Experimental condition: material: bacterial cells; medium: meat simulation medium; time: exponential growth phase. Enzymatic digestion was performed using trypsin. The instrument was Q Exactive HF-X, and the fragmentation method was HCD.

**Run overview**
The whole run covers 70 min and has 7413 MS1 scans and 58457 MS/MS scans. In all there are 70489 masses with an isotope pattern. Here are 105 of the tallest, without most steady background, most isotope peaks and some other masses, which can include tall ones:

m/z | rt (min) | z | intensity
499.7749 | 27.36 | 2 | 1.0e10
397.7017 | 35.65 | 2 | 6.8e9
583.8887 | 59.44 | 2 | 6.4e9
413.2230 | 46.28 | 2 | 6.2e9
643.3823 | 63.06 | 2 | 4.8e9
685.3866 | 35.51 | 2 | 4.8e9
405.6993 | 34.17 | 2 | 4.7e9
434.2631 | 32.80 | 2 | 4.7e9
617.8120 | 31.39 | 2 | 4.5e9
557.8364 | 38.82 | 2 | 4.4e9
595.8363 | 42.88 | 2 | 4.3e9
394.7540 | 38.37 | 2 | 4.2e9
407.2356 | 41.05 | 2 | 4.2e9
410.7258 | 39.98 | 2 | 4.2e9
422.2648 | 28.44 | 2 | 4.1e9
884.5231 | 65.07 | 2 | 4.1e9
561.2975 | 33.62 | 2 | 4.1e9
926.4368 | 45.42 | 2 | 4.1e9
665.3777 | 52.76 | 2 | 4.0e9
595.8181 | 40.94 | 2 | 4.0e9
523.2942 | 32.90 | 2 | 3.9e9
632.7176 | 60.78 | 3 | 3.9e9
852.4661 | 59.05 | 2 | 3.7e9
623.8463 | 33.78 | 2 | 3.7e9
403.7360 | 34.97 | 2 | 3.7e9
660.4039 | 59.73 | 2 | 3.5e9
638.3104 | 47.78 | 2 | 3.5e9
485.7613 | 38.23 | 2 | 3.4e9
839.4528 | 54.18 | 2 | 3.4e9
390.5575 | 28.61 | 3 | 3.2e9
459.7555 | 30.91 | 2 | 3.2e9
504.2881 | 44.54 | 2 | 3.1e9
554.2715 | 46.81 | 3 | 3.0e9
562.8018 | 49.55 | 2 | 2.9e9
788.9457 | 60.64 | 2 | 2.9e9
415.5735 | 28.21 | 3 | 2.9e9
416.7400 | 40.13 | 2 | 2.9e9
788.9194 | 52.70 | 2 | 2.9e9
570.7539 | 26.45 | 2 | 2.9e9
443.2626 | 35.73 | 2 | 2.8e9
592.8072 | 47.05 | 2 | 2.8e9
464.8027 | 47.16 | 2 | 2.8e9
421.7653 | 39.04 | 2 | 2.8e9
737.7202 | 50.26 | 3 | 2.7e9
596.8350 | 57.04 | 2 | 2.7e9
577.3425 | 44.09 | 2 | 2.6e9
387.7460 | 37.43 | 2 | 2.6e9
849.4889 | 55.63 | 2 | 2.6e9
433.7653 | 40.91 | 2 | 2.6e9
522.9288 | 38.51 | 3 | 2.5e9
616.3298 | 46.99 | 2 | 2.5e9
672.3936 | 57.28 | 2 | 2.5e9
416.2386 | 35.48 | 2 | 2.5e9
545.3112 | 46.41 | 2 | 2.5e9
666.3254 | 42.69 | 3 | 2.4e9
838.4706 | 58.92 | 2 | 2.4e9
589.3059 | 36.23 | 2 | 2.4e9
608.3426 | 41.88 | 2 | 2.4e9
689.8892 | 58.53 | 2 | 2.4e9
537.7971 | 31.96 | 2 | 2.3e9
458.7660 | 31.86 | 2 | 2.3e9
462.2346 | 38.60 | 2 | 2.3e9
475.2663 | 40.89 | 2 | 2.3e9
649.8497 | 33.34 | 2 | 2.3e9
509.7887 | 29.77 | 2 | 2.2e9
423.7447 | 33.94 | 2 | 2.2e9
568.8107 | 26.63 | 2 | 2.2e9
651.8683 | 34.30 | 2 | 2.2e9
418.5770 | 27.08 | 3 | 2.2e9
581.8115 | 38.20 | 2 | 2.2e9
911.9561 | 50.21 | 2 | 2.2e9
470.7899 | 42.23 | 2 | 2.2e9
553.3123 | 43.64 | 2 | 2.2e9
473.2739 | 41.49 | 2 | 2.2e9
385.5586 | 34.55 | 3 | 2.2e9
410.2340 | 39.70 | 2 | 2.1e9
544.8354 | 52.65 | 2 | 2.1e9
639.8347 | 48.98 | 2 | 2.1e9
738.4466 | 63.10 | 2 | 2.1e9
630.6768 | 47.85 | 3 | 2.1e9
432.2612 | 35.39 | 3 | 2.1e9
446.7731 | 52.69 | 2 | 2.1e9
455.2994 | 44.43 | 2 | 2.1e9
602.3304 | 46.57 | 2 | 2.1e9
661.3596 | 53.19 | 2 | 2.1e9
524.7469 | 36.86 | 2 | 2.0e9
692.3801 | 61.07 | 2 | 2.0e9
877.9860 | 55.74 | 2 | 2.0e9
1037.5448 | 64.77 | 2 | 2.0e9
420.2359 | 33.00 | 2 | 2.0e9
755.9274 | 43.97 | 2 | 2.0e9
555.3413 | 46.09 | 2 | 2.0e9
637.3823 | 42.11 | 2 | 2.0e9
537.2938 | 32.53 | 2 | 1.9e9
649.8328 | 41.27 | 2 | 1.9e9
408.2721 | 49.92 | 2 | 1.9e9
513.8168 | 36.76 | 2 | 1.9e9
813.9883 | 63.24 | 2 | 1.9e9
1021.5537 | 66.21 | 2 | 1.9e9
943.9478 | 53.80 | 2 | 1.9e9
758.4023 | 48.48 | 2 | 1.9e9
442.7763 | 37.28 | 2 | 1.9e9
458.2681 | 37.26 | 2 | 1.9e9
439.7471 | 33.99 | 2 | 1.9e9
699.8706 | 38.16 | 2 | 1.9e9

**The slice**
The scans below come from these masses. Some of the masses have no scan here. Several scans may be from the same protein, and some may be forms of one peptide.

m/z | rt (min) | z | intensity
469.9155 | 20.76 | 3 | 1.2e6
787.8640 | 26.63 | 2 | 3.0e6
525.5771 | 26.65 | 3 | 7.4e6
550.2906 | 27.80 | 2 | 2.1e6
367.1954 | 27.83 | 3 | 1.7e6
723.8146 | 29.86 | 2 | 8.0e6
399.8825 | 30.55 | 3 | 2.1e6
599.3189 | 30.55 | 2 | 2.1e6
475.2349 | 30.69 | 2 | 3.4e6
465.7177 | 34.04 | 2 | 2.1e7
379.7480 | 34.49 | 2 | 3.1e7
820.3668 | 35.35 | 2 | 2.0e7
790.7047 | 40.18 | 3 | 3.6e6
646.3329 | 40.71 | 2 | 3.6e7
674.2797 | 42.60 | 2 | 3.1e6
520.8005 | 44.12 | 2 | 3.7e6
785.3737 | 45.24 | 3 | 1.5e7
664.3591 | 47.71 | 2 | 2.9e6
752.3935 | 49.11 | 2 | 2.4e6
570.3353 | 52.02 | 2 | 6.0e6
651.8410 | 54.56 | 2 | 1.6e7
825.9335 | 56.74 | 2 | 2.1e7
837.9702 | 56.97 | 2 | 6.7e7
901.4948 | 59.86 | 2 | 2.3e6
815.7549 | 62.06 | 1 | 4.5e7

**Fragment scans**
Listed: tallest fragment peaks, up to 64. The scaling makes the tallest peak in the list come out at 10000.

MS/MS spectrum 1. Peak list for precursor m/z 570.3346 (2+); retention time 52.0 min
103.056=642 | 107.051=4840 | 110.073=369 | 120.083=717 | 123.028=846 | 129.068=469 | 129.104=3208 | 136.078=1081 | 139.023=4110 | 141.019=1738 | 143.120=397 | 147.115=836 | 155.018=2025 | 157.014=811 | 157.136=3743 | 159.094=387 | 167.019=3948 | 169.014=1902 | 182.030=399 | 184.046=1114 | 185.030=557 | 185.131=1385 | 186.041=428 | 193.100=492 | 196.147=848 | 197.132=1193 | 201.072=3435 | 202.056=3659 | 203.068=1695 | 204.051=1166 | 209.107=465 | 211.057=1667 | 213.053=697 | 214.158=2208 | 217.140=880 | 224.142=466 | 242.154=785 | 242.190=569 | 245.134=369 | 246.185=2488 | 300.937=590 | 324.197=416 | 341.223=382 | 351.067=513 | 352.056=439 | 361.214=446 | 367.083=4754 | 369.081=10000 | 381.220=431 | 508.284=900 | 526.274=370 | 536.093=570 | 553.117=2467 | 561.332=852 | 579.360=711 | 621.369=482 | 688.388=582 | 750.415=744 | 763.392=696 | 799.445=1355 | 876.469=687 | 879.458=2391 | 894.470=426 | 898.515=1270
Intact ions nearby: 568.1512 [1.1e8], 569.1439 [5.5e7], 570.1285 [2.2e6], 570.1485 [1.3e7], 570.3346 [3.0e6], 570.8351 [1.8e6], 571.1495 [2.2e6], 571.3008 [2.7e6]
Assigned peaks:
m/z 246.185: y2
m/z 579.360: y5
m/z 799.445: y7
m/z 898.515: y8
m/z 242.154: b2
m/z 341.223: b3
m/z 224.142: b2-H2O
m/z 324.197: b3-NH3
m/z 381.220: b4-NH3
m/z 763.392: b7-H2O
m/z 876.469: b8-H2O
m/z 214.158: a2
m/z 561.332: precursor-H2O++
m/z 136.078: immonium Y
Top candidate: QIVGYGYIKV (highly likely, 90%)

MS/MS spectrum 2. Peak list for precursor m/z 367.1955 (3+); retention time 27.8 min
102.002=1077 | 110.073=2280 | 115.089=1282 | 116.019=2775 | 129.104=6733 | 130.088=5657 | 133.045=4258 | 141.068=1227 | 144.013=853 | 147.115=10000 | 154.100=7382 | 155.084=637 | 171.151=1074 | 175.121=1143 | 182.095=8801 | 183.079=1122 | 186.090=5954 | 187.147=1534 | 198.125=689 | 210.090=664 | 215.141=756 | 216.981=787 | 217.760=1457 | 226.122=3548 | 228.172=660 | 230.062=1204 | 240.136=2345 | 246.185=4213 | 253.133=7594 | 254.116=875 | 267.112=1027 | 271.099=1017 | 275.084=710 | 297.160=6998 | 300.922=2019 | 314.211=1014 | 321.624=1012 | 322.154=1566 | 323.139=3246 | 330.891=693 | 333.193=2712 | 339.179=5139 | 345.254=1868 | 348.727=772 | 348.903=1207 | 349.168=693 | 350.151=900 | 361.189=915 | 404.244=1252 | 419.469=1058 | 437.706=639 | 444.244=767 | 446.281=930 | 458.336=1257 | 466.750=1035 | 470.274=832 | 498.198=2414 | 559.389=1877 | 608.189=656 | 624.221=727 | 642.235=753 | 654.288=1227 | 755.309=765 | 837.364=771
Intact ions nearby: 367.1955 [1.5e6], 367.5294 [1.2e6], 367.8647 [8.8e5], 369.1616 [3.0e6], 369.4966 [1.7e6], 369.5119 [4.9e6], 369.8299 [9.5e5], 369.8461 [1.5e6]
Assigned peaks:
m/z 147.115: y1
m/z 246.185: y2
m/z 345.254: y3
m/z 458.336: y4
m/z 559.389: y5
m/z 348.727: y6++
m/z 470.274: y8++
m/z 275.084: b2
m/z 271.099: b4++
m/z 642.235: b5
m/z 321.624: b5++
m/z 755.309: b6
m/z 129.104: y1-H2O
m/z 130.088: y1-NH3
m/z 228.172: y2-H2O
m/z 404.244: y7-H2O++
m/z 624.221: b5-H2O
m/z 837.364: b7-NH3
m/z 133.045: a1
m/z 361.189: precursor-H2O+++
m/z 314.211: TLV internal
m/z 110.073: immonium H
Top candidate: C[Carbamidomethyl]NEHTLVVK (almost certain, 99%)

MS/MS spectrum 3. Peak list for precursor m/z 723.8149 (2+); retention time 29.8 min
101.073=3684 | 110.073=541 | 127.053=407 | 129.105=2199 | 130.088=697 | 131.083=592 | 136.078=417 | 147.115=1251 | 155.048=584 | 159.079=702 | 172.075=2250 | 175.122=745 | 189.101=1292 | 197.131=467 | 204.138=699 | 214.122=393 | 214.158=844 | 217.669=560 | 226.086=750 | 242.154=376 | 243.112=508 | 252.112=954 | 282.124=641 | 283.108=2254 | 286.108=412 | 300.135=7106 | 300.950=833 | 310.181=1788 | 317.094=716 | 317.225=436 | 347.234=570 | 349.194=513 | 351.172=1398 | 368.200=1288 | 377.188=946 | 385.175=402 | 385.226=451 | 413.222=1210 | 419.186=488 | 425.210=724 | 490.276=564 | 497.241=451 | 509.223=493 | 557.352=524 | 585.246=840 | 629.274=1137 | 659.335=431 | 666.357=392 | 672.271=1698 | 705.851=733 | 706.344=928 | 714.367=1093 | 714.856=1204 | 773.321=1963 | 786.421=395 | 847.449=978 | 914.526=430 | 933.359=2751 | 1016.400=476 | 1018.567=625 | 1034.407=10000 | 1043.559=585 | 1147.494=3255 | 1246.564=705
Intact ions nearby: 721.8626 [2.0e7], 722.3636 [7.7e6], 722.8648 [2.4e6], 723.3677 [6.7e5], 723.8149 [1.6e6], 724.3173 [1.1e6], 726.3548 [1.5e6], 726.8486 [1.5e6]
Assigned peaks:
m/z 147.115: y1
m/z 310.181: y2
m/z 425.210: y3
m/z 585.246: y4
m/z 672.271: y5
m/z 773.321: y6
m/z 933.359: y7
m/z 1034.407: y8
m/z 1147.494: y9
m/z 172.075: b2
m/z 300.135: b3
m/z 413.222: b4
m/z 129.105: y1-H2O
m/z 130.088: y1-NH3
m/z 1016.400: y8-H2O
m/z 629.274: y10-H2O++
m/z 155.048: b2-NH3
m/z 282.124: b3-H2O
m/z 283.108: b3-NH3
m/z 497.241: b5-NH3
m/z 385.226: a4
m/z 214.158: QI-CO internal
m/z 242.154: QI internal
m/z 243.112: NQ internal
m/z 101.073: immonium Q
m/z 136.078: immonium Y
Top candidate: GNQITC[Carbamidomethyl]TSC[Carbamidomethyl]DYK (almost certain, 99%)

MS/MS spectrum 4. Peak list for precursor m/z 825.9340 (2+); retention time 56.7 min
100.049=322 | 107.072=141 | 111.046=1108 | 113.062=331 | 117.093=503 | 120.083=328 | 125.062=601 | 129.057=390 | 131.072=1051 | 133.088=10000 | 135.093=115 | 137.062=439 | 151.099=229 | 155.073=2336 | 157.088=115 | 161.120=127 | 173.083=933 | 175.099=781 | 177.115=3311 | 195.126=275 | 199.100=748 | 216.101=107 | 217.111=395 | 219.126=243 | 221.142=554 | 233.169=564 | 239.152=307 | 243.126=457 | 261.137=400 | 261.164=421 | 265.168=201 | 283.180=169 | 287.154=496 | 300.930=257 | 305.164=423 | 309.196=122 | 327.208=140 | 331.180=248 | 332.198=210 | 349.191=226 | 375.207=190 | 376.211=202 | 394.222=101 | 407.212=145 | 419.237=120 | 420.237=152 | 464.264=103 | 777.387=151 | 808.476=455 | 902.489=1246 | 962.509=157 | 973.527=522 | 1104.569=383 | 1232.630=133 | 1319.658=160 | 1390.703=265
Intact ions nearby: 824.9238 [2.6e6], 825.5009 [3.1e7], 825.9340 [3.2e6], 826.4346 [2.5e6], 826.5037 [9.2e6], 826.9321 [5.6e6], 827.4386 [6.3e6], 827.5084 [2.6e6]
Assigned peaks:
m/z 407.212: y3
m/z 902.489: y8
m/z 973.527: y9
m/z 1104.569: y10
m/z 1232.630: y11
m/z 1319.658: y12
m/z 1390.703: y13
m/z 261.164: b2
m/z 332.198: b3
m/z 419.237: b4
m/z 233.169: a2
m/z 120.083: immonium F
Top candidate: FIASQMAPAVLDTMR (highly likely, 90%)

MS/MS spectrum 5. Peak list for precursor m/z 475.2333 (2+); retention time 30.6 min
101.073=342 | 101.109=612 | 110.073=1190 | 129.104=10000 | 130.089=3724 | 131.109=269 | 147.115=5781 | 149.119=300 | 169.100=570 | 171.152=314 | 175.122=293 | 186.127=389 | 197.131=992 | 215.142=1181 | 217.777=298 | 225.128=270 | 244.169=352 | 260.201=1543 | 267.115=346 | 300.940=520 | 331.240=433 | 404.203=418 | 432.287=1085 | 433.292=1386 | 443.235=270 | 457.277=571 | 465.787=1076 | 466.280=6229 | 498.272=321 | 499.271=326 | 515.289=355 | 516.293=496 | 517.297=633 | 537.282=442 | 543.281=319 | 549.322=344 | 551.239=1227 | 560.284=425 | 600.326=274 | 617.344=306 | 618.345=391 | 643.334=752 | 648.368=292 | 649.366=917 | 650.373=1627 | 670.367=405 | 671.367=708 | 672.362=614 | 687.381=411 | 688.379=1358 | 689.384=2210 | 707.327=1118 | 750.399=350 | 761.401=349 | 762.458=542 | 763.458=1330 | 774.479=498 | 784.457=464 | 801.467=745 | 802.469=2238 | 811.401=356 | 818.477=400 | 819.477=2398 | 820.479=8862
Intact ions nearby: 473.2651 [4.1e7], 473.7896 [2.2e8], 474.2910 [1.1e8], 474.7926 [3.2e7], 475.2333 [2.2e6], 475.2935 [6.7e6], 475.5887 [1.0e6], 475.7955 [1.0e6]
Assigned peaks:
m/z 147.115: y1
m/z 244.169: y2
m/z 404.203: y3
m/z 551.239: y4
m/z 707.327: y6
m/z 129.104: y1-H2O
m/z 130.089: y1-NH3
m/z 643.334: y6-CH4SO
m/z 225.128: b2-H2O
m/z 215.142: a2
m/z 443.235: precursor-CH4SO++
m/z 101.109: immonium K
Top candidate: EIGVM[Oxidation]C[Carbamidomethyl]PK (almost certain, 98%)
Likely also present: KGLTDTALK, 2+, precursor 473.79. Ions: b2 186.127, y2 260.201, y3 331.240, y4 432.287, b5 515.289, y6 648.368, b7 687.381, y8 818.477

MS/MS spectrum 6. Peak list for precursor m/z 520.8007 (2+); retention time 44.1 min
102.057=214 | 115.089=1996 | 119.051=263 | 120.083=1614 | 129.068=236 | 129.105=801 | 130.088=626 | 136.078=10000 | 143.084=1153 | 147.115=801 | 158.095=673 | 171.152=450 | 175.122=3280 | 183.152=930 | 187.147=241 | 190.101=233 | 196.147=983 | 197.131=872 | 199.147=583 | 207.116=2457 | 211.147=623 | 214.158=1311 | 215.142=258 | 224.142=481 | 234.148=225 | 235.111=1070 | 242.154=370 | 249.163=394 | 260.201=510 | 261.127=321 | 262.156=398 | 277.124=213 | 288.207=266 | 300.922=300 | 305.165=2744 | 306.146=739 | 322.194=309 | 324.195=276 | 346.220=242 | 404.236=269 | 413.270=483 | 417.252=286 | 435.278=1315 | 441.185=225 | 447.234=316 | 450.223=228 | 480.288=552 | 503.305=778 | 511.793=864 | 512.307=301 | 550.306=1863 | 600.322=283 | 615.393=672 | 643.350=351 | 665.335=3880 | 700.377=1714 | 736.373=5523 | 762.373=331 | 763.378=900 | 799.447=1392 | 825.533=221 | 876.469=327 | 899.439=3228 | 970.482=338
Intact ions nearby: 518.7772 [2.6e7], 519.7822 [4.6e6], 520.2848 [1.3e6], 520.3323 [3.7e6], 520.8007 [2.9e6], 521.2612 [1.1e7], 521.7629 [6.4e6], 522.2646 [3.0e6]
Compared with scan 1, the neutral mass is about 99.07 Da lighter. The peaks in common include that scan's b2. Moved by the same mass: that scan's y2 to 147.115 (y1 here), y5 to 480.288 (y4 here), y7 to 700.377 (y6 here), y8 to 799.447 (y7 here).
Assigned peaks:
m/z 147.115: y1
m/z 260.201: y2
m/z 480.288: y4
m/z 643.350: y5
m/z 700.377: y6
m/z 799.447: y7
m/z 242.154: b2
m/z 129.105: y1-H2O
m/z 130.088: y1-NH3
m/z 224.142: b2-H2O
m/z 324.195: b3-NH3
m/z 600.322: b6-H2O
m/z 876.469: b8-H2O
m/z 214.158: a2
m/z 511.793: precursor-H2O++
m/z 441.185: GYGY internal
m/z 136.078: immonium Y
Top candidate: QIVGYGYIK (almost certain, 99%)

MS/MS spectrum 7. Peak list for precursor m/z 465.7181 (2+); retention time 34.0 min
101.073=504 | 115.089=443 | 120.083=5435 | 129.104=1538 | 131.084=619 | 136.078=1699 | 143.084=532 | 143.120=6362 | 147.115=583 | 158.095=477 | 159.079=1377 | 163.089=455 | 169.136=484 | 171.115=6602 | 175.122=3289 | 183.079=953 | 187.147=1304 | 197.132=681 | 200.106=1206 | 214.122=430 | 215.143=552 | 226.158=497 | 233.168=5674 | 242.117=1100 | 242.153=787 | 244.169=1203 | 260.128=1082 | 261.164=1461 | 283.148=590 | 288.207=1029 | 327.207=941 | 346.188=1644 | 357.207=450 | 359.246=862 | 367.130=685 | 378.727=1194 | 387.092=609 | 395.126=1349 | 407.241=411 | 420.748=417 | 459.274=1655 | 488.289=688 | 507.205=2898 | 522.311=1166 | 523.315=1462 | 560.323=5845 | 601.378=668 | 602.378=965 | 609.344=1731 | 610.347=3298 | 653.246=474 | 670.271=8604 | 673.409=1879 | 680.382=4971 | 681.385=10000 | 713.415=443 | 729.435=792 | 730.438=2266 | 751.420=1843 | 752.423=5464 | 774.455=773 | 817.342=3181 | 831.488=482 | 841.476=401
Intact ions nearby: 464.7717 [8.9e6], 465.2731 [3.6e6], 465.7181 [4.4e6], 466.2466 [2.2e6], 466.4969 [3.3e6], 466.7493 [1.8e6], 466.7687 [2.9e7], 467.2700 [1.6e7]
Assigned peaks:
m/z 175.122: y1
m/z 507.205: y4
m/z 670.271: y5
m/z 817.342: y6
m/z 261.164: b2
m/z 158.095: y1-NH3
m/z 653.246: y5-NH3
m/z 233.168: a2
m/z 120.083: immonium F
m/z 136.078: immonium Y
Top candidate: IFYGC[Carbamidomethyl]DR (highly likely, 95%)

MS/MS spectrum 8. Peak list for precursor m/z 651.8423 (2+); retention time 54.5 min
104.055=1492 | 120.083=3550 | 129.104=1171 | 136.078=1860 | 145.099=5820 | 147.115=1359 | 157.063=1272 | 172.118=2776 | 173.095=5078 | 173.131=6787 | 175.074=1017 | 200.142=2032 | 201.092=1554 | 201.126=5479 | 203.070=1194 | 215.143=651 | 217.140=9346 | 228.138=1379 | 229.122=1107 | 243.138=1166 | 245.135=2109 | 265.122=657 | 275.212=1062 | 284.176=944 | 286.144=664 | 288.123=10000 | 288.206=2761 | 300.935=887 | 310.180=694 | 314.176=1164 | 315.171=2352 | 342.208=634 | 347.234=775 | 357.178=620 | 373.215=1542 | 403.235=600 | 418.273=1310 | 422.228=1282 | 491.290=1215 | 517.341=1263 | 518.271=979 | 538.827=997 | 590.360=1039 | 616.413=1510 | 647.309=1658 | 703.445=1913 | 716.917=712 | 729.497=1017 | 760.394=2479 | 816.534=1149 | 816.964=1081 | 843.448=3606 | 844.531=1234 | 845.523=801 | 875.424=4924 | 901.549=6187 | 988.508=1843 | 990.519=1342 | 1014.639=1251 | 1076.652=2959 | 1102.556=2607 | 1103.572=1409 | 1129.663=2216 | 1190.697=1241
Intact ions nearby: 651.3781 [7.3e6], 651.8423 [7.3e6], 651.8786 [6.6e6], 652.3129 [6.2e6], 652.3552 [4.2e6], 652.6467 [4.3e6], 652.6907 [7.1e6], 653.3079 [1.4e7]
Assigned peaks:
m/z 288.206: y2
m/z 403.235: y3
m/z 647.309: y5
m/z 760.394: y6
m/z 875.424: y7
m/z 988.508: y8
m/z 1102.556: y9
m/z 201.126: b2
m/z 315.171: b3
m/z 173.131: a2
m/z 342.208: LDL internal
Top candidate: SLNLDLEDDLR (almost certain, 99%)

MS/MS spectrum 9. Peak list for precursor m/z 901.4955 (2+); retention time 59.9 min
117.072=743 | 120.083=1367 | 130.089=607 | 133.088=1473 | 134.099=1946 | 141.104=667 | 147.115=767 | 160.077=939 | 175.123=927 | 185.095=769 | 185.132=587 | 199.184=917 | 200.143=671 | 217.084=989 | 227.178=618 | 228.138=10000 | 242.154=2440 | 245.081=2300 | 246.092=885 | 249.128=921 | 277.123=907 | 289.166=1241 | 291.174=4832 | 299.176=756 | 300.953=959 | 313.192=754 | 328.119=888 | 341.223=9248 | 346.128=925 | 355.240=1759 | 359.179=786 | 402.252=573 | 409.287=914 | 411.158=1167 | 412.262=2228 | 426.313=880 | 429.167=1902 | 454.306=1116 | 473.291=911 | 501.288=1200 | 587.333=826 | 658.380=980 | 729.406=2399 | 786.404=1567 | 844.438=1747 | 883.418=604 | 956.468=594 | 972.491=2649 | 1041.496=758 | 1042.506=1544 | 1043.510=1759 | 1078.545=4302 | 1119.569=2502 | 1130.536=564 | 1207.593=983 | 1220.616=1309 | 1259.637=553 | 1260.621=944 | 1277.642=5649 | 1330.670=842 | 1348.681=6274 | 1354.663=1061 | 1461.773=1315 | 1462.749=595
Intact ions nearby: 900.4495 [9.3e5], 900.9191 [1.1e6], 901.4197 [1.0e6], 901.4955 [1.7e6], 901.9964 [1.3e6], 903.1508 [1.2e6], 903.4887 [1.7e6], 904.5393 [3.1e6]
Assigned peaks:
m/z 175.123: y1
m/z 289.166: y2
m/z 402.252: y3
m/z 473.291: y4
m/z 587.333: y5
m/z 658.380: y6
m/z 729.406: y7
m/z 844.438: y8
m/z 972.491: y9
m/z 1119.569: y10
m/z 1220.616: y11
m/z 1277.642: y12
m/z 1348.681: y13
m/z 1461.773: y14
m/z 228.138: b2
m/z 341.223: b3
m/z 454.306: b4
m/z 1259.637: y12-H2O
m/z 1260.621: y12-NH3
m/z 1330.670: y13-H2O
m/z 200.143: a2
m/z 426.313: a4
m/z 185.132: IA internal
m/z 199.184: LI-CO internal
m/z 227.178: LI internal
m/z 242.154: IAG internal
m/z 249.128: TF internal
m/z 299.176: NAI internal
m/z 355.240: LIAG internal
m/z 412.262: NLIA internal
m/z 120.083: immonium F
Top candidate: LNLIAGTFQDAANAINR (almost certain, 99%)

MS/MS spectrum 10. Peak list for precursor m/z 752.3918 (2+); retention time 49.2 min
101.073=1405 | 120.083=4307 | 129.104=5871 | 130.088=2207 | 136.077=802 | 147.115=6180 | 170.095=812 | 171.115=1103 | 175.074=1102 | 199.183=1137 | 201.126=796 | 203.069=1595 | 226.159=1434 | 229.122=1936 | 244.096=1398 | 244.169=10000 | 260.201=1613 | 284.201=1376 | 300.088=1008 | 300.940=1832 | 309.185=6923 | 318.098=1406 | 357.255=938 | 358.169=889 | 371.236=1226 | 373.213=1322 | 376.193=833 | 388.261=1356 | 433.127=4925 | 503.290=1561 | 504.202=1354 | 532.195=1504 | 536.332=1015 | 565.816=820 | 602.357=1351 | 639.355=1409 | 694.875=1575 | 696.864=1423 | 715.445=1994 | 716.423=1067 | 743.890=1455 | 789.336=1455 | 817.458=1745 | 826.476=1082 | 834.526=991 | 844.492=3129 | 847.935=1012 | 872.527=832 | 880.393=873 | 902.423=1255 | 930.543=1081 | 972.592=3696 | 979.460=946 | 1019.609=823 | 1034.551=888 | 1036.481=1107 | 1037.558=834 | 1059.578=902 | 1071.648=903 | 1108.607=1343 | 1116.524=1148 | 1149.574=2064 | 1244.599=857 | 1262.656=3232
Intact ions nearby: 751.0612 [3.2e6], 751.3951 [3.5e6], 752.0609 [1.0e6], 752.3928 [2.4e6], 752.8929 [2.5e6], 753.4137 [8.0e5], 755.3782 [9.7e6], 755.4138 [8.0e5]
Assigned peaks:
m/z 147.115: y1
m/z 260.201: y2
m/z 388.261: y3
m/z 503.290: y4
m/z 602.357: y5
m/z 715.445: y6
m/z 844.492: y7
m/z 972.592: y8
m/z 1071.648: y9
m/z 536.332: y9++
m/z 694.875: y12++
m/z 203.069: b2
m/z 318.098: b3
m/z 433.127: b4
m/z 532.195: b5
m/z 789.336: b7
m/z 902.423: b8
m/z 1116.524: b10
m/z 129.104: y1-H2O
m/z 130.088: y1-NH3
m/z 371.236: y3-NH3
m/z 826.476: y7-H2O
m/z 300.088: b3-H2O
m/z 175.074: a2
m/z 504.202: a5
m/z 101.073: immonium Q
Top candidate: DSDDVKEIVDQIK (almost certain, 99%)

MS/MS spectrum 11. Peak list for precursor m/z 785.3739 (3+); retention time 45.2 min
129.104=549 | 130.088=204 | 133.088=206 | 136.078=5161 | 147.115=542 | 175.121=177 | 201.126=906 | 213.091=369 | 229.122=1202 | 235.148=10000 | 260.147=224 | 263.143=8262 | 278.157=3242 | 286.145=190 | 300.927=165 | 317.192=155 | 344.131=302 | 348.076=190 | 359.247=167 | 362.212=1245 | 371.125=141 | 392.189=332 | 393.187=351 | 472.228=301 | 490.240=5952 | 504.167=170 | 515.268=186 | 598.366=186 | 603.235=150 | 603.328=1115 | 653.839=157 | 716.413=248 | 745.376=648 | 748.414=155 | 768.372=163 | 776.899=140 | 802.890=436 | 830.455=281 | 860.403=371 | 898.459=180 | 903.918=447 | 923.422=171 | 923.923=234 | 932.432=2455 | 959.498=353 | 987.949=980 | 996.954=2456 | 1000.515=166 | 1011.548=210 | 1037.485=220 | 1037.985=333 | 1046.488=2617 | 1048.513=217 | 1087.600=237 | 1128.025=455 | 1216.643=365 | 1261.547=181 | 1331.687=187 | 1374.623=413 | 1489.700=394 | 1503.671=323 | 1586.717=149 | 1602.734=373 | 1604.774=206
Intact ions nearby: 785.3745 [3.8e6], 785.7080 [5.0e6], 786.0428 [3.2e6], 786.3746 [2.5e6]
Assigned peaks:
m/z 147.115: y1
m/z 278.157: y2
m/z 393.187: y3
m/z 490.240: y4
m/z 603.328: y5
m/z 716.413: y6
m/z 830.455: y7
m/z 959.498: y8
m/z 1087.600: y9
m/z 1216.643: y10
m/z 745.376: y13++
m/z 1604.774: y14
m/z 802.890: y14++
m/z 860.403: y15++
m/z 903.918: y16++
m/z 932.432: y17++
m/z 996.954: y18++
m/z 1046.488: y19++
m/z 1128.025: y20++
m/z 263.143: b2
m/z 362.212: b3
m/z 129.104: y1-H2O
m/z 130.088: y1-NH3
m/z 260.147: y2-H2O
m/z 472.228: y4-H2O
m/z 923.422: y17-H2O++
m/z 987.949: y18-H2O++
m/z 1037.485: y19-H2O++
m/z 235.148: a2
m/z 201.126: VE-CO internal
m/z 213.091: PD internal
m/z 229.122: VE internal
m/z 286.145: VEG internal
m/z 344.131: PDM internal
m/z 392.189: YVE internal
m/z 136.078: immonium Y
m/z 923.923: y17-H2O++ isotope
m/z 1037.985: y19-H2O++ isotope
Top candidate: VYVEGSDDGTDEKENILPDMK (almost certain, 99%)

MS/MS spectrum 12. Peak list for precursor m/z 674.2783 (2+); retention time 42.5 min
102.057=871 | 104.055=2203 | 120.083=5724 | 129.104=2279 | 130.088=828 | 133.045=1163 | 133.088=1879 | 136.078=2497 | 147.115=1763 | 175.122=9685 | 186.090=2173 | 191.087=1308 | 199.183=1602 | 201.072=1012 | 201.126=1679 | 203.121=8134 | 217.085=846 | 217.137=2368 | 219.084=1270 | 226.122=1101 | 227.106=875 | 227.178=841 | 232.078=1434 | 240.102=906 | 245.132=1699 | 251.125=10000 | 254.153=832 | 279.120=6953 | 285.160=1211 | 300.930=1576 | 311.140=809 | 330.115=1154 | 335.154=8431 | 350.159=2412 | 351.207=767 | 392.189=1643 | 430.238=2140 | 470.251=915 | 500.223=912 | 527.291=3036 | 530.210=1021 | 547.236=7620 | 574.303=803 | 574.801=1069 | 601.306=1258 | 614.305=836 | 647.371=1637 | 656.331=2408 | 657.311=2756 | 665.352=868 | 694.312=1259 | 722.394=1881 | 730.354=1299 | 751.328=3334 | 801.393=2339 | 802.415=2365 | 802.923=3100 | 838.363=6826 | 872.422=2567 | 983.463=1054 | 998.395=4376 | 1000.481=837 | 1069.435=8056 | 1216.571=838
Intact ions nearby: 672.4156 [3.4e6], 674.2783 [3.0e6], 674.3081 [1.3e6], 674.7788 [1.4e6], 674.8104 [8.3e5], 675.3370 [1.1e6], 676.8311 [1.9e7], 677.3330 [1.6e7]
Assigned peaks:
m/z 175.122: y1
m/z 335.154: y2
m/z 547.236: y4
m/z 694.312: y5
m/z 751.328: y6
m/z 838.363: y7
m/z 998.395: y8
m/z 1069.435: y9
m/z 279.120: b2
m/z 350.159: b3
m/z 530.210: y4-NH3
m/z 251.125: a2
m/z 217.137: FP-CO internal
m/z 232.078: AC[Carbamidomethyl] internal
m/z 245.132: FP internal
m/z 104.055: immonium M
m/z 120.083: immonium F
m/z 133.045: immonium C(cam)
Top candidate: FMAC[Carbamidomethyl]SGFPDC[Carbamidomethyl]R (almost certain, 99%)
Likely also present: MSEQAAESYGFK, 2+, precursor 674.31. Ions: y1 147.115, b2 219.084, y3 351.207, y5 601.306, y6 730.354, y7 801.393, y8 872.422, y9 1000.481, y11 1216.571

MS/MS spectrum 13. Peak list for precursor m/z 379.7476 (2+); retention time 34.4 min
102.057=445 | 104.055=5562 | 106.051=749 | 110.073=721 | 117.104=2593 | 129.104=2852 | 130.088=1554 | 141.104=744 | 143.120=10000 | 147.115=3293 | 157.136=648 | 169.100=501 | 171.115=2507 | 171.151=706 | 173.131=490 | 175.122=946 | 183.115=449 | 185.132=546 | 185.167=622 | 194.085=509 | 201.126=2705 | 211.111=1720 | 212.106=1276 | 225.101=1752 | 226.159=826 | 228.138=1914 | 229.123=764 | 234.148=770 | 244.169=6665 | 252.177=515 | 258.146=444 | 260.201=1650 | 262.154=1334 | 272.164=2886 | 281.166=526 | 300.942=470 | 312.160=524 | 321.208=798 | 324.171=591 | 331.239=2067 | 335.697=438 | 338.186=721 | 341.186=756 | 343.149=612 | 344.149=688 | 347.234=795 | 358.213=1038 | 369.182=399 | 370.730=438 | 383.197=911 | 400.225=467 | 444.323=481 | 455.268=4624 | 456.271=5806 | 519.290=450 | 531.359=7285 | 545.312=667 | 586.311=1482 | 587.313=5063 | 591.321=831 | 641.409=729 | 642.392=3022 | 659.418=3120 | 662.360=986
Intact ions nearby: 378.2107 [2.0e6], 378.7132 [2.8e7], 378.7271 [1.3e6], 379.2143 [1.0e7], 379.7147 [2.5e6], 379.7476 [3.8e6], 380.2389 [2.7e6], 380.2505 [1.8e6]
Assigned peaks:
m/z 147.115: y1
m/z 260.201: y2
m/z 331.239: y3
m/z 444.323: y4
m/z 531.359: y5
m/z 659.418: y6
m/z 228.138: b2
m/z 129.104: y1-H2O
m/z 130.088: y1-NH3
m/z 641.409: y6-H2O
m/z 642.392: y6-NH3
m/z 321.208: y6-H2O++
m/z 211.111: b2-NH3
m/z 272.164: SIA internal
m/z 400.225: QSIA internal
Top candidate: VQSIALK (almost certain, 98%)

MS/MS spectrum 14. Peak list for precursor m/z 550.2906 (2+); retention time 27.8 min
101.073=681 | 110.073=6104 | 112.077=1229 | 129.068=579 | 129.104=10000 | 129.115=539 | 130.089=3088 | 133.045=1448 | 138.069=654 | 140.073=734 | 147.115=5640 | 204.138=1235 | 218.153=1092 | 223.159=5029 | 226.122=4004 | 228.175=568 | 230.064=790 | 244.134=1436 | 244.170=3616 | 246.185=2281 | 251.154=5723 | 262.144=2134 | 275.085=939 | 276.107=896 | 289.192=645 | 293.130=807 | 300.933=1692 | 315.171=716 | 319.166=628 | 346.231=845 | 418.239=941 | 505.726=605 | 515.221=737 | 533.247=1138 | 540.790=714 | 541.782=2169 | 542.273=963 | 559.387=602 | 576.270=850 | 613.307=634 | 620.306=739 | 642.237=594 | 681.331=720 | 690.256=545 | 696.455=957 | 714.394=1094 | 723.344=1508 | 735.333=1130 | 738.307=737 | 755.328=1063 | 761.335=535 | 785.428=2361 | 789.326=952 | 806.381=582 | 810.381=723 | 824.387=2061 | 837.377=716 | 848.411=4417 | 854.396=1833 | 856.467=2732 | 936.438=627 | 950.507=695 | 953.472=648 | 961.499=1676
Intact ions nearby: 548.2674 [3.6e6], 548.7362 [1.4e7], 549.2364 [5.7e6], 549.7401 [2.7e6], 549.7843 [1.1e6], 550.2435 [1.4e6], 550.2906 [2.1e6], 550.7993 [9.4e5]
Same neutral mass as scan 2, at another charge and at about the same time. The peaks in common include scan 2's b2, b5, y1, y2 and y5.
Assigned peaks:
m/z 147.115: y1
m/z 246.185: y2
m/z 559.387: y5
m/z 696.455: y6
m/z 275.085: b2
m/z 642.237: b5
m/z 755.328: b6
m/z 854.396: b7
m/z 953.472: b8
m/z 129.104: y1-H2O
m/z 130.089: y1-NH3
m/z 228.175: y2-H2O
m/z 837.377: b7-NH3
m/z 936.438: b8-NH3
m/z 133.045: a1
m/z 541.782: precursor-NH3++
m/z 110.073: immonium H
Top candidate: C[Carbamidomethyl]NEHTLVVK (almost certain, 99%)
Likely also present: AGM[Oxidation]TFEQDGK, 2+, precursor 550.25. Ions: b2 129.068, y2 204.138, b3 276.107, y3 319.166, y5 576.270, y6 723.344, y7 824.387

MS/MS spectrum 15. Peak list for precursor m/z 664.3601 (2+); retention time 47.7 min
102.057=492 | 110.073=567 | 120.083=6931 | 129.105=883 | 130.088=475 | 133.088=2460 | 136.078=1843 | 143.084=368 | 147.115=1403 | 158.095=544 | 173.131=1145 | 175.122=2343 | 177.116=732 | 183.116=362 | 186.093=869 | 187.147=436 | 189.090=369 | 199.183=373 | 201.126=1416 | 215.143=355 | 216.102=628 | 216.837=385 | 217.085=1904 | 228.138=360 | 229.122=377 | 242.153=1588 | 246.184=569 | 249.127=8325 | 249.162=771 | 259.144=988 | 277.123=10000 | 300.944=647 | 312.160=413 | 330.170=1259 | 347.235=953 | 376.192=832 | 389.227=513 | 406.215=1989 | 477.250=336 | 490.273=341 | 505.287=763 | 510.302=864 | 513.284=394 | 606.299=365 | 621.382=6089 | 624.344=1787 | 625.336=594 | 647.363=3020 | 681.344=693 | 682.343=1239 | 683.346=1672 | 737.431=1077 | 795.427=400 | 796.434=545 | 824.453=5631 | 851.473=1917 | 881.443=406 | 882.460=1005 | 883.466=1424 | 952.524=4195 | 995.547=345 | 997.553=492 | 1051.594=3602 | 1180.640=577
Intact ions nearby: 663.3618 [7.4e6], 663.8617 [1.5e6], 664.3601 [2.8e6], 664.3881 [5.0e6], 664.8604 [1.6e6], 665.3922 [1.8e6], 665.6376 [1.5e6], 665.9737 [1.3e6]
Assigned peaks:
m/z 147.115: y1
m/z 246.184: y2
m/z 347.235: y3
m/z 510.302: y4
m/z 624.344: y5
m/z 737.431: y6
m/z 851.473: y7
m/z 952.524: y8
m/z 1051.594: y9
m/z 1180.640: y10
m/z 277.123: b2
m/z 376.192: b3
m/z 129.105: y1-H2O
m/z 130.088: y1-NH3
m/z 249.127: a2
m/z 173.131: VT-CO internal
m/z 183.116: VT-H2O internal
m/z 201.126: VT internal
m/z 216.102: TN internal
m/z 228.138: NL internal
m/z 229.122: EV internal
m/z 312.160: EVT-H2O internal
m/z 330.170: EVT internal
m/z 102.057: immonium E
m/z 120.083: immonium F
m/z 136.078: immonium Y
Top candidate: FEVTNLNYTVK (almost certain, 99%)

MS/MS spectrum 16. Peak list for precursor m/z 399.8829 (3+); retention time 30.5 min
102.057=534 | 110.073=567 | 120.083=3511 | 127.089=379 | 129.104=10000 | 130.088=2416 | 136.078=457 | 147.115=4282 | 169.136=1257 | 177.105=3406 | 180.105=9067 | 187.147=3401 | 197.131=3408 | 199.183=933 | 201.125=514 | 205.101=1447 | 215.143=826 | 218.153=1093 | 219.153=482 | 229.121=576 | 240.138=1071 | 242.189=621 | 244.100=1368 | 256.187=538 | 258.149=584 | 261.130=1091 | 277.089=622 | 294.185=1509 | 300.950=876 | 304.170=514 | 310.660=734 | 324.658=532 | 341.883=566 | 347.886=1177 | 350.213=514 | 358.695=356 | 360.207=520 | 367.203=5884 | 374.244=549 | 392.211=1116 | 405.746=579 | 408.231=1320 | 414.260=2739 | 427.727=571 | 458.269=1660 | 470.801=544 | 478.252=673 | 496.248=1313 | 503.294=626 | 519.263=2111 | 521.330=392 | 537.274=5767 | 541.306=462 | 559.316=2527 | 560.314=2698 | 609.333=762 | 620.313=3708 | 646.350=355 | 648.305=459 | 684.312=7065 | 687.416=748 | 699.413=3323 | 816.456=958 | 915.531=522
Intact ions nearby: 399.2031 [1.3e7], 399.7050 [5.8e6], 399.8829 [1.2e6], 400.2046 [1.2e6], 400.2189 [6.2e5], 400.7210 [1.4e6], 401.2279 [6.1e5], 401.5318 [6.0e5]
Assigned peaks:
m/z 147.115: y1
m/z 218.153: y2
m/z 646.350: y6
m/z 392.211: y7++
m/z 427.727: y8++
m/z 478.252: y9++
m/z 129.104: y1-H2O
m/z 130.088: y1-NH3
m/z 201.125: y2-NH3
m/z 102.057: a1
m/z 215.143: a2
m/z 110.073: immonium H
Top candidate: ELTAHEADIAK (highly likely, 90%)

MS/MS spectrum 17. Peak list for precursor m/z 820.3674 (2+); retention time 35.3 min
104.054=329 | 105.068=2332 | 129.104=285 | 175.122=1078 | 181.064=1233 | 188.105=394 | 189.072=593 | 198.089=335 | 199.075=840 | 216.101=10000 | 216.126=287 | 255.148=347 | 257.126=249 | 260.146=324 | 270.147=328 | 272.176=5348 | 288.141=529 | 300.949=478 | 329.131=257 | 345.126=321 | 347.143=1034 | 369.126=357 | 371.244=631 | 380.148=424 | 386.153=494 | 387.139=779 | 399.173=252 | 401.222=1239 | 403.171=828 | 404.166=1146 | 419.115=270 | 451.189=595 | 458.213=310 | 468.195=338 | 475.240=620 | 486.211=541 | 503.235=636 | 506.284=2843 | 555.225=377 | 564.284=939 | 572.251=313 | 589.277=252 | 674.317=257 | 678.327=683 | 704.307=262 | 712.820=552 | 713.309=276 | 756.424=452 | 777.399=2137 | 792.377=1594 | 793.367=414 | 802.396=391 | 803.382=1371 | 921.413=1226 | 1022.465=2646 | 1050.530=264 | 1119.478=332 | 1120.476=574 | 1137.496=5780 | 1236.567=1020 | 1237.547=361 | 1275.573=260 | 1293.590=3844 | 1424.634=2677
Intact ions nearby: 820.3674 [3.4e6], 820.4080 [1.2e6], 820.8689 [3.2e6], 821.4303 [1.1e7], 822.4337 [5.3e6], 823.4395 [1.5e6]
Assigned peaks:
m/z 175.122: y1
m/z 272.176: y2
m/z 401.222: y3
m/z 564.284: y4
m/z 678.327: y5
m/z 792.377: y6
m/z 921.413: y7
m/z 1022.465: y8
m/z 1137.496: y9
m/z 1236.567: y10
m/z 1293.590: y11
m/z 1424.634: y12
m/z 712.820: y12++
m/z 216.101: b2
m/z 347.143: b3
m/z 404.166: b4
m/z 503.235: b5
m/z 255.148: y2-NH3
m/z 1119.478: y9-H2O
m/z 1120.476: y9-NH3
m/z 1275.573: y11-H2O
m/z 704.307: y12-NH3++
m/z 198.089: b2-H2O
m/z 199.075: b2-NH3
m/z 329.131: b3-H2O
m/z 386.153: b4-H2O
m/z 387.139: b4-NH3
m/z 486.211: b5-NH3
m/z 188.105: a2
m/z 475.240: a5
m/z 189.072: MG internal
m/z 288.141: MGV internal
m/z 403.171: MGVD internal
m/z 104.054: immonium M
Top candidate: SQMGVDTENNYEPR (almost certain, 99%)

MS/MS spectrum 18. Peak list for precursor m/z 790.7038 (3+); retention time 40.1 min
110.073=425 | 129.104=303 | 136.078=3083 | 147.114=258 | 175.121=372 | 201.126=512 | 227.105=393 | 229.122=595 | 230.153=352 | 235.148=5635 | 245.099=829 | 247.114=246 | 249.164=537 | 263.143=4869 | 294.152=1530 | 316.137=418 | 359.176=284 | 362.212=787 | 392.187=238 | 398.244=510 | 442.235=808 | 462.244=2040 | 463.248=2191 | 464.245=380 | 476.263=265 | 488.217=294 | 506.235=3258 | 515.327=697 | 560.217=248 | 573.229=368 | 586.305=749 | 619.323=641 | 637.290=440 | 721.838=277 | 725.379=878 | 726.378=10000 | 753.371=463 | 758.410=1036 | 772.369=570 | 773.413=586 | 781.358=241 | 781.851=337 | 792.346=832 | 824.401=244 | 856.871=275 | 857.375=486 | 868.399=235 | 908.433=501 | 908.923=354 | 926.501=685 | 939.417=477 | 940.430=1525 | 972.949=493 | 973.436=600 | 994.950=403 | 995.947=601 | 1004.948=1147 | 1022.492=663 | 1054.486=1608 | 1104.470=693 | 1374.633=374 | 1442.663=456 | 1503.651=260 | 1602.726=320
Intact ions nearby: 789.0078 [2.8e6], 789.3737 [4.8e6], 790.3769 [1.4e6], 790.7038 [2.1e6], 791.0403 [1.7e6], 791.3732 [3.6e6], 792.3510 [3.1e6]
Relative to scan 11, this peptide measures about 15.99 Da heavier. The peaks in common include scan 11's b2, b3 and y1. Moved by the same mass, divided by the ion's charge: that scan's y2 to 294.152, y4 to 506.235, y5 to 619.323, y13++ to 753.371, y15++ to 868.399.
Assigned peaks:
m/z 147.114: y1
m/z 294.152: y2
m/z 506.235: y4
m/z 619.323: y5
m/z 753.371: y13++
m/z 868.399: y15++
m/z 940.430: y17++
m/z 1004.948: y18++
m/z 1054.486: y19++
m/z 263.143: b2
m/z 362.212: b3
m/z 129.104: y1-H2O
m/z 230.153: y2-CH4SO
m/z 442.235: y4-CH4SO
m/z 908.433: y17-CH4SO++
m/z 995.947: y18-H2O++
m/z 972.949: b18-NH3++
m/z 235.148: a2
m/z 201.126: VE-CO internal
m/z 229.122: VE internal
m/z 392.187: YVE internal
m/z 136.078: immonium Y
Top candidate: VYVEGSDDGTDEKENILPDM[Oxidation]K (highly likely, 90%)

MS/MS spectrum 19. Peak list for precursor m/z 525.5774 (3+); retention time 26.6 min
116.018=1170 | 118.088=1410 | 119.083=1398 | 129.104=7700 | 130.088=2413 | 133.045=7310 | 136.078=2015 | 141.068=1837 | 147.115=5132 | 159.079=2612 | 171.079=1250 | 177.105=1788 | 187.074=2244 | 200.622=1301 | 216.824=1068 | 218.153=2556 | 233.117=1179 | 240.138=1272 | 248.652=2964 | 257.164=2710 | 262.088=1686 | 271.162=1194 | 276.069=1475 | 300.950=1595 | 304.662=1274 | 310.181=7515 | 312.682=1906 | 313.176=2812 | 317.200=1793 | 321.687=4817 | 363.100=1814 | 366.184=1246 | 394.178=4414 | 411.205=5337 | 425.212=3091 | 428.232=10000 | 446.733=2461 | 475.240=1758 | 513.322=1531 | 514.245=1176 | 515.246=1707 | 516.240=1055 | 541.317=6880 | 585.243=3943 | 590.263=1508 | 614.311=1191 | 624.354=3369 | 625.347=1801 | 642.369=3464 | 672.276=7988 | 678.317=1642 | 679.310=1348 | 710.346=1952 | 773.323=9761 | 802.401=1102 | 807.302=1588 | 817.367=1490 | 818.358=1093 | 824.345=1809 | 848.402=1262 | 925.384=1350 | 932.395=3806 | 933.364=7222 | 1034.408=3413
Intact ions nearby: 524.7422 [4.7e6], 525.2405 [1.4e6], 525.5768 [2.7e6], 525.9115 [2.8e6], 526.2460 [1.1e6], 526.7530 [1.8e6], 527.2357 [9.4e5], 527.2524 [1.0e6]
Compared with scan 3, the neutral mass is about 128.10 Da heavier. Recurring here: scan 3's y1, y2, y3, y4, y5, y6, y7 and y8. Shifted by that mass: that scan's b3 to 428.232 (b4 here), b4 to 541.317 (b5 here).
Assigned peaks:
m/z 147.115: y1
m/z 310.181: y2
m/z 425.212: y3
m/z 585.243: y4
m/z 672.276: y5
m/z 773.323: y6
m/z 933.364: y7
m/z 1034.408: y8
m/z 428.232: b4
m/z 541.317: b5
m/z 271.162: b5++
m/z 642.369: b6
m/z 321.687: b6++
m/z 802.401: b7
m/z 129.104: y1-H2O
m/z 130.088: y1-NH3
m/z 411.205: b4-NH3
m/z 624.354: b6-H2O
m/z 312.682: b6-H2O++
m/z 313.176: b6-NH3++
m/z 513.322: a5
m/z 262.088: TC[Carbamidomethyl] internal
m/z 276.069: C[Carbamidomethyl]D internal
m/z 363.100: SC[Carbamidomethyl]D internal
m/z 133.045: immonium C(cam)
m/z 136.078: immonium Y
Top candidate: KGNQITC[Carbamidomethyl]TSC[Carbamidomethyl]DYK (almost certain, 99%)

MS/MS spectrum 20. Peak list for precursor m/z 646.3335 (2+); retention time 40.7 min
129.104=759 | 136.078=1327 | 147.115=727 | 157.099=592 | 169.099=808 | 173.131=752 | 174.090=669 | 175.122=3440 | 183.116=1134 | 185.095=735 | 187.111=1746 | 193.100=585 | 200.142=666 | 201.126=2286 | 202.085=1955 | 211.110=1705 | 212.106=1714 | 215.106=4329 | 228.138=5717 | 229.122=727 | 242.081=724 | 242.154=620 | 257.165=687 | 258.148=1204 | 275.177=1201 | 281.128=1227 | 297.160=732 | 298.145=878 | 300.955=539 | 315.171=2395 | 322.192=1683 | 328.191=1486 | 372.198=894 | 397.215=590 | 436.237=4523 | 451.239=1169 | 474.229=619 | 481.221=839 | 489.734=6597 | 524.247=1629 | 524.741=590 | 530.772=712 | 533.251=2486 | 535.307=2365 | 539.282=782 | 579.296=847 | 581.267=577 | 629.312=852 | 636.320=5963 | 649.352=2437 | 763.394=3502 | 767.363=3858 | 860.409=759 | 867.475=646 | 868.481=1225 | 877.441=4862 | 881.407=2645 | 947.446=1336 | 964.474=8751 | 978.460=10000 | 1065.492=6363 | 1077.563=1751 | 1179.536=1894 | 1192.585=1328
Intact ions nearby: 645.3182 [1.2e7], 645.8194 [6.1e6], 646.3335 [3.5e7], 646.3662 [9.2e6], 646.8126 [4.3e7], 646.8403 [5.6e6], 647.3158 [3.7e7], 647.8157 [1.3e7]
Assigned peaks:
m/z 175.122: y1
m/z 322.192: y2
m/z 436.237: y3
m/z 535.307: y4
m/z 649.352: y5
m/z 763.394: y6
m/z 877.441: y7
m/z 964.474: y8
m/z 1077.563: y9
m/z 539.282: y9++
m/z 1192.585: y10
m/z 215.106: b2
m/z 328.191: b3
m/z 860.409: y7-NH3
m/z 947.446: y8-NH3
m/z 474.229: y8-NH3++
m/z 530.772: y9-NH3++
m/z 397.215: b4-H2O
m/z 187.111: a2
Top candidate: VDLSNNNVNFR (almost certain, 99%)
Likely also present: INSPNMGQFER, 2+, precursor 646.82. Ions: b2 228.138, b3 315.171, y3 451.239, y4 579.296, y5 636.320, y6 767.363, y7 881.407, y8 978.460, y9 1065.492, y10 1179.536

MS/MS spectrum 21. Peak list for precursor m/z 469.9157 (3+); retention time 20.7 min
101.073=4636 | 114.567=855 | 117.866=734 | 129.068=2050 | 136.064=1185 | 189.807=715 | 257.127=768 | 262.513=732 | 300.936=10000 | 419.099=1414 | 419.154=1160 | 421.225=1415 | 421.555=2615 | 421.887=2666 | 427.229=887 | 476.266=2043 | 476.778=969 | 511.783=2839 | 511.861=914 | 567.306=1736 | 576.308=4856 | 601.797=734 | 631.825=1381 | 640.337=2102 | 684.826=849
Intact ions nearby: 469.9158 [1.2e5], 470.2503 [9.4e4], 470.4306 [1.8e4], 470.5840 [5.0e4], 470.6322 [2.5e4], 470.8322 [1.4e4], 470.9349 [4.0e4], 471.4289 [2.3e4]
Assigned peaks:
m/z 476.266: y8++
m/z 511.783: y9++
m/z 576.308: y10++
m/z 640.337: y11++
m/z 427.229: y11+++
m/z 129.068: b2
m/z 257.127: b3
m/z 567.306: y10-H2O++
m/z 631.825: y11-NH3++
m/z 101.073: a2
Top candidate: GAQEAHEAVRPSR (highly likely, 90%)

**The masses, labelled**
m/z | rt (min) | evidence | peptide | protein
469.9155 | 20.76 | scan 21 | GAQEAHEAVRPSR | topA
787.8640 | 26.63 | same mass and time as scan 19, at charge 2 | KGNQITC[Carbamidomethyl]TSC[Carbamidomethyl]DYK | topA
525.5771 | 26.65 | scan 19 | KGNQITC[Carbamidomethyl]TSC[Carbamidomethyl]DYK | topA
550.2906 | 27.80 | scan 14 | C[Carbamidomethyl]NEHTLVVK | topA
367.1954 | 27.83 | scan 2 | C[Carbamidomethyl]NEHTLVVK | topA
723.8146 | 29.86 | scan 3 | GNQITC[Carbamidomethyl]TSC[Carbamidomethyl]DYK | topA
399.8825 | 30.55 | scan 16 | ELTAHEADIAK | Ferredoxin--NADP reductase (A0A1D2KSF8)
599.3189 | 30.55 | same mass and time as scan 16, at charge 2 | ELTAHEADIAK | Ferredoxin--NADP reductase (A0A1D2KSF8)
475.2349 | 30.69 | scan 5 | EIGVM[Oxidation]C[Carbamidomethyl]PK | topA
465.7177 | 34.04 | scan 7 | IFYGC[Carbamidomethyl]DR | topA
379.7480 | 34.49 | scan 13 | VQSIALK | topA
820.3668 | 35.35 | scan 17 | SQMGVDTENNYEPR | topA
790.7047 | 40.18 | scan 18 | VYVEGSDDGTDEKENILPDM[Oxidation]K | topA
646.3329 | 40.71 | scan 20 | VDLSNNNVNFR | topA
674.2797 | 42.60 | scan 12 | FMAC[Carbamidomethyl]SGFPDC[Carbamidomethyl]R | topA
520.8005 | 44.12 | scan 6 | QIVGYGYIK | Uncharacterized protein (A0A1D2KV13)
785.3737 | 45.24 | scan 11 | VYVEGSDDGTDEKENILPDMK | topA
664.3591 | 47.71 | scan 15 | FEVTNLNYTVK | Ferredoxin--NADP reductase (A0A1D2KSF8)
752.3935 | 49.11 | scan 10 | DSDDVKEIVDQIK | topA
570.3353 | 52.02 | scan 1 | QIVGYGYIKV | Uncharacterized protein (A0A1D2KV13)
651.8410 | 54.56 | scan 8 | SLNLDLEDDLR | topA
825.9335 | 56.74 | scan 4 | FIASQMAPAVLDTMR | topA
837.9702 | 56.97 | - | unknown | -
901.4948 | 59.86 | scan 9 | LNLIAGTFQDAANAINR | Ferredoxin--NADP reductase (A0A1D2KSF8)
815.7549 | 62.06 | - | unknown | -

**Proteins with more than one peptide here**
- Scans 1 and 6: 2 peptides of Uncharacterized protein (BTBSAS_10055, A0A1D2KV13). These scans cover residues 97-106 of its 106 residues.
- Scans 2, 3, 4, 5, 7, 8, 10, 11, 12, 13, 14, 17, 18, 19, 20 and 21: 14 peptides of DNA topoisomerase 1 (topA, A0A1D2KVS2). These scans cover residues 40-53, 97-107, 167-173, 220-232, 339-351, 378-403, 417-437, 596-606, 614-621, 637-643, 663-671 and 675-687 of its 692 residues.
- Scans 9, 15 and 16: 3 peptides of Ferredoxin--NADP reductase (BTBSAS_10012, A0A1D2KSF8). These scans cover residues 135-145, 186-196 and 293-309 of its 344 residues.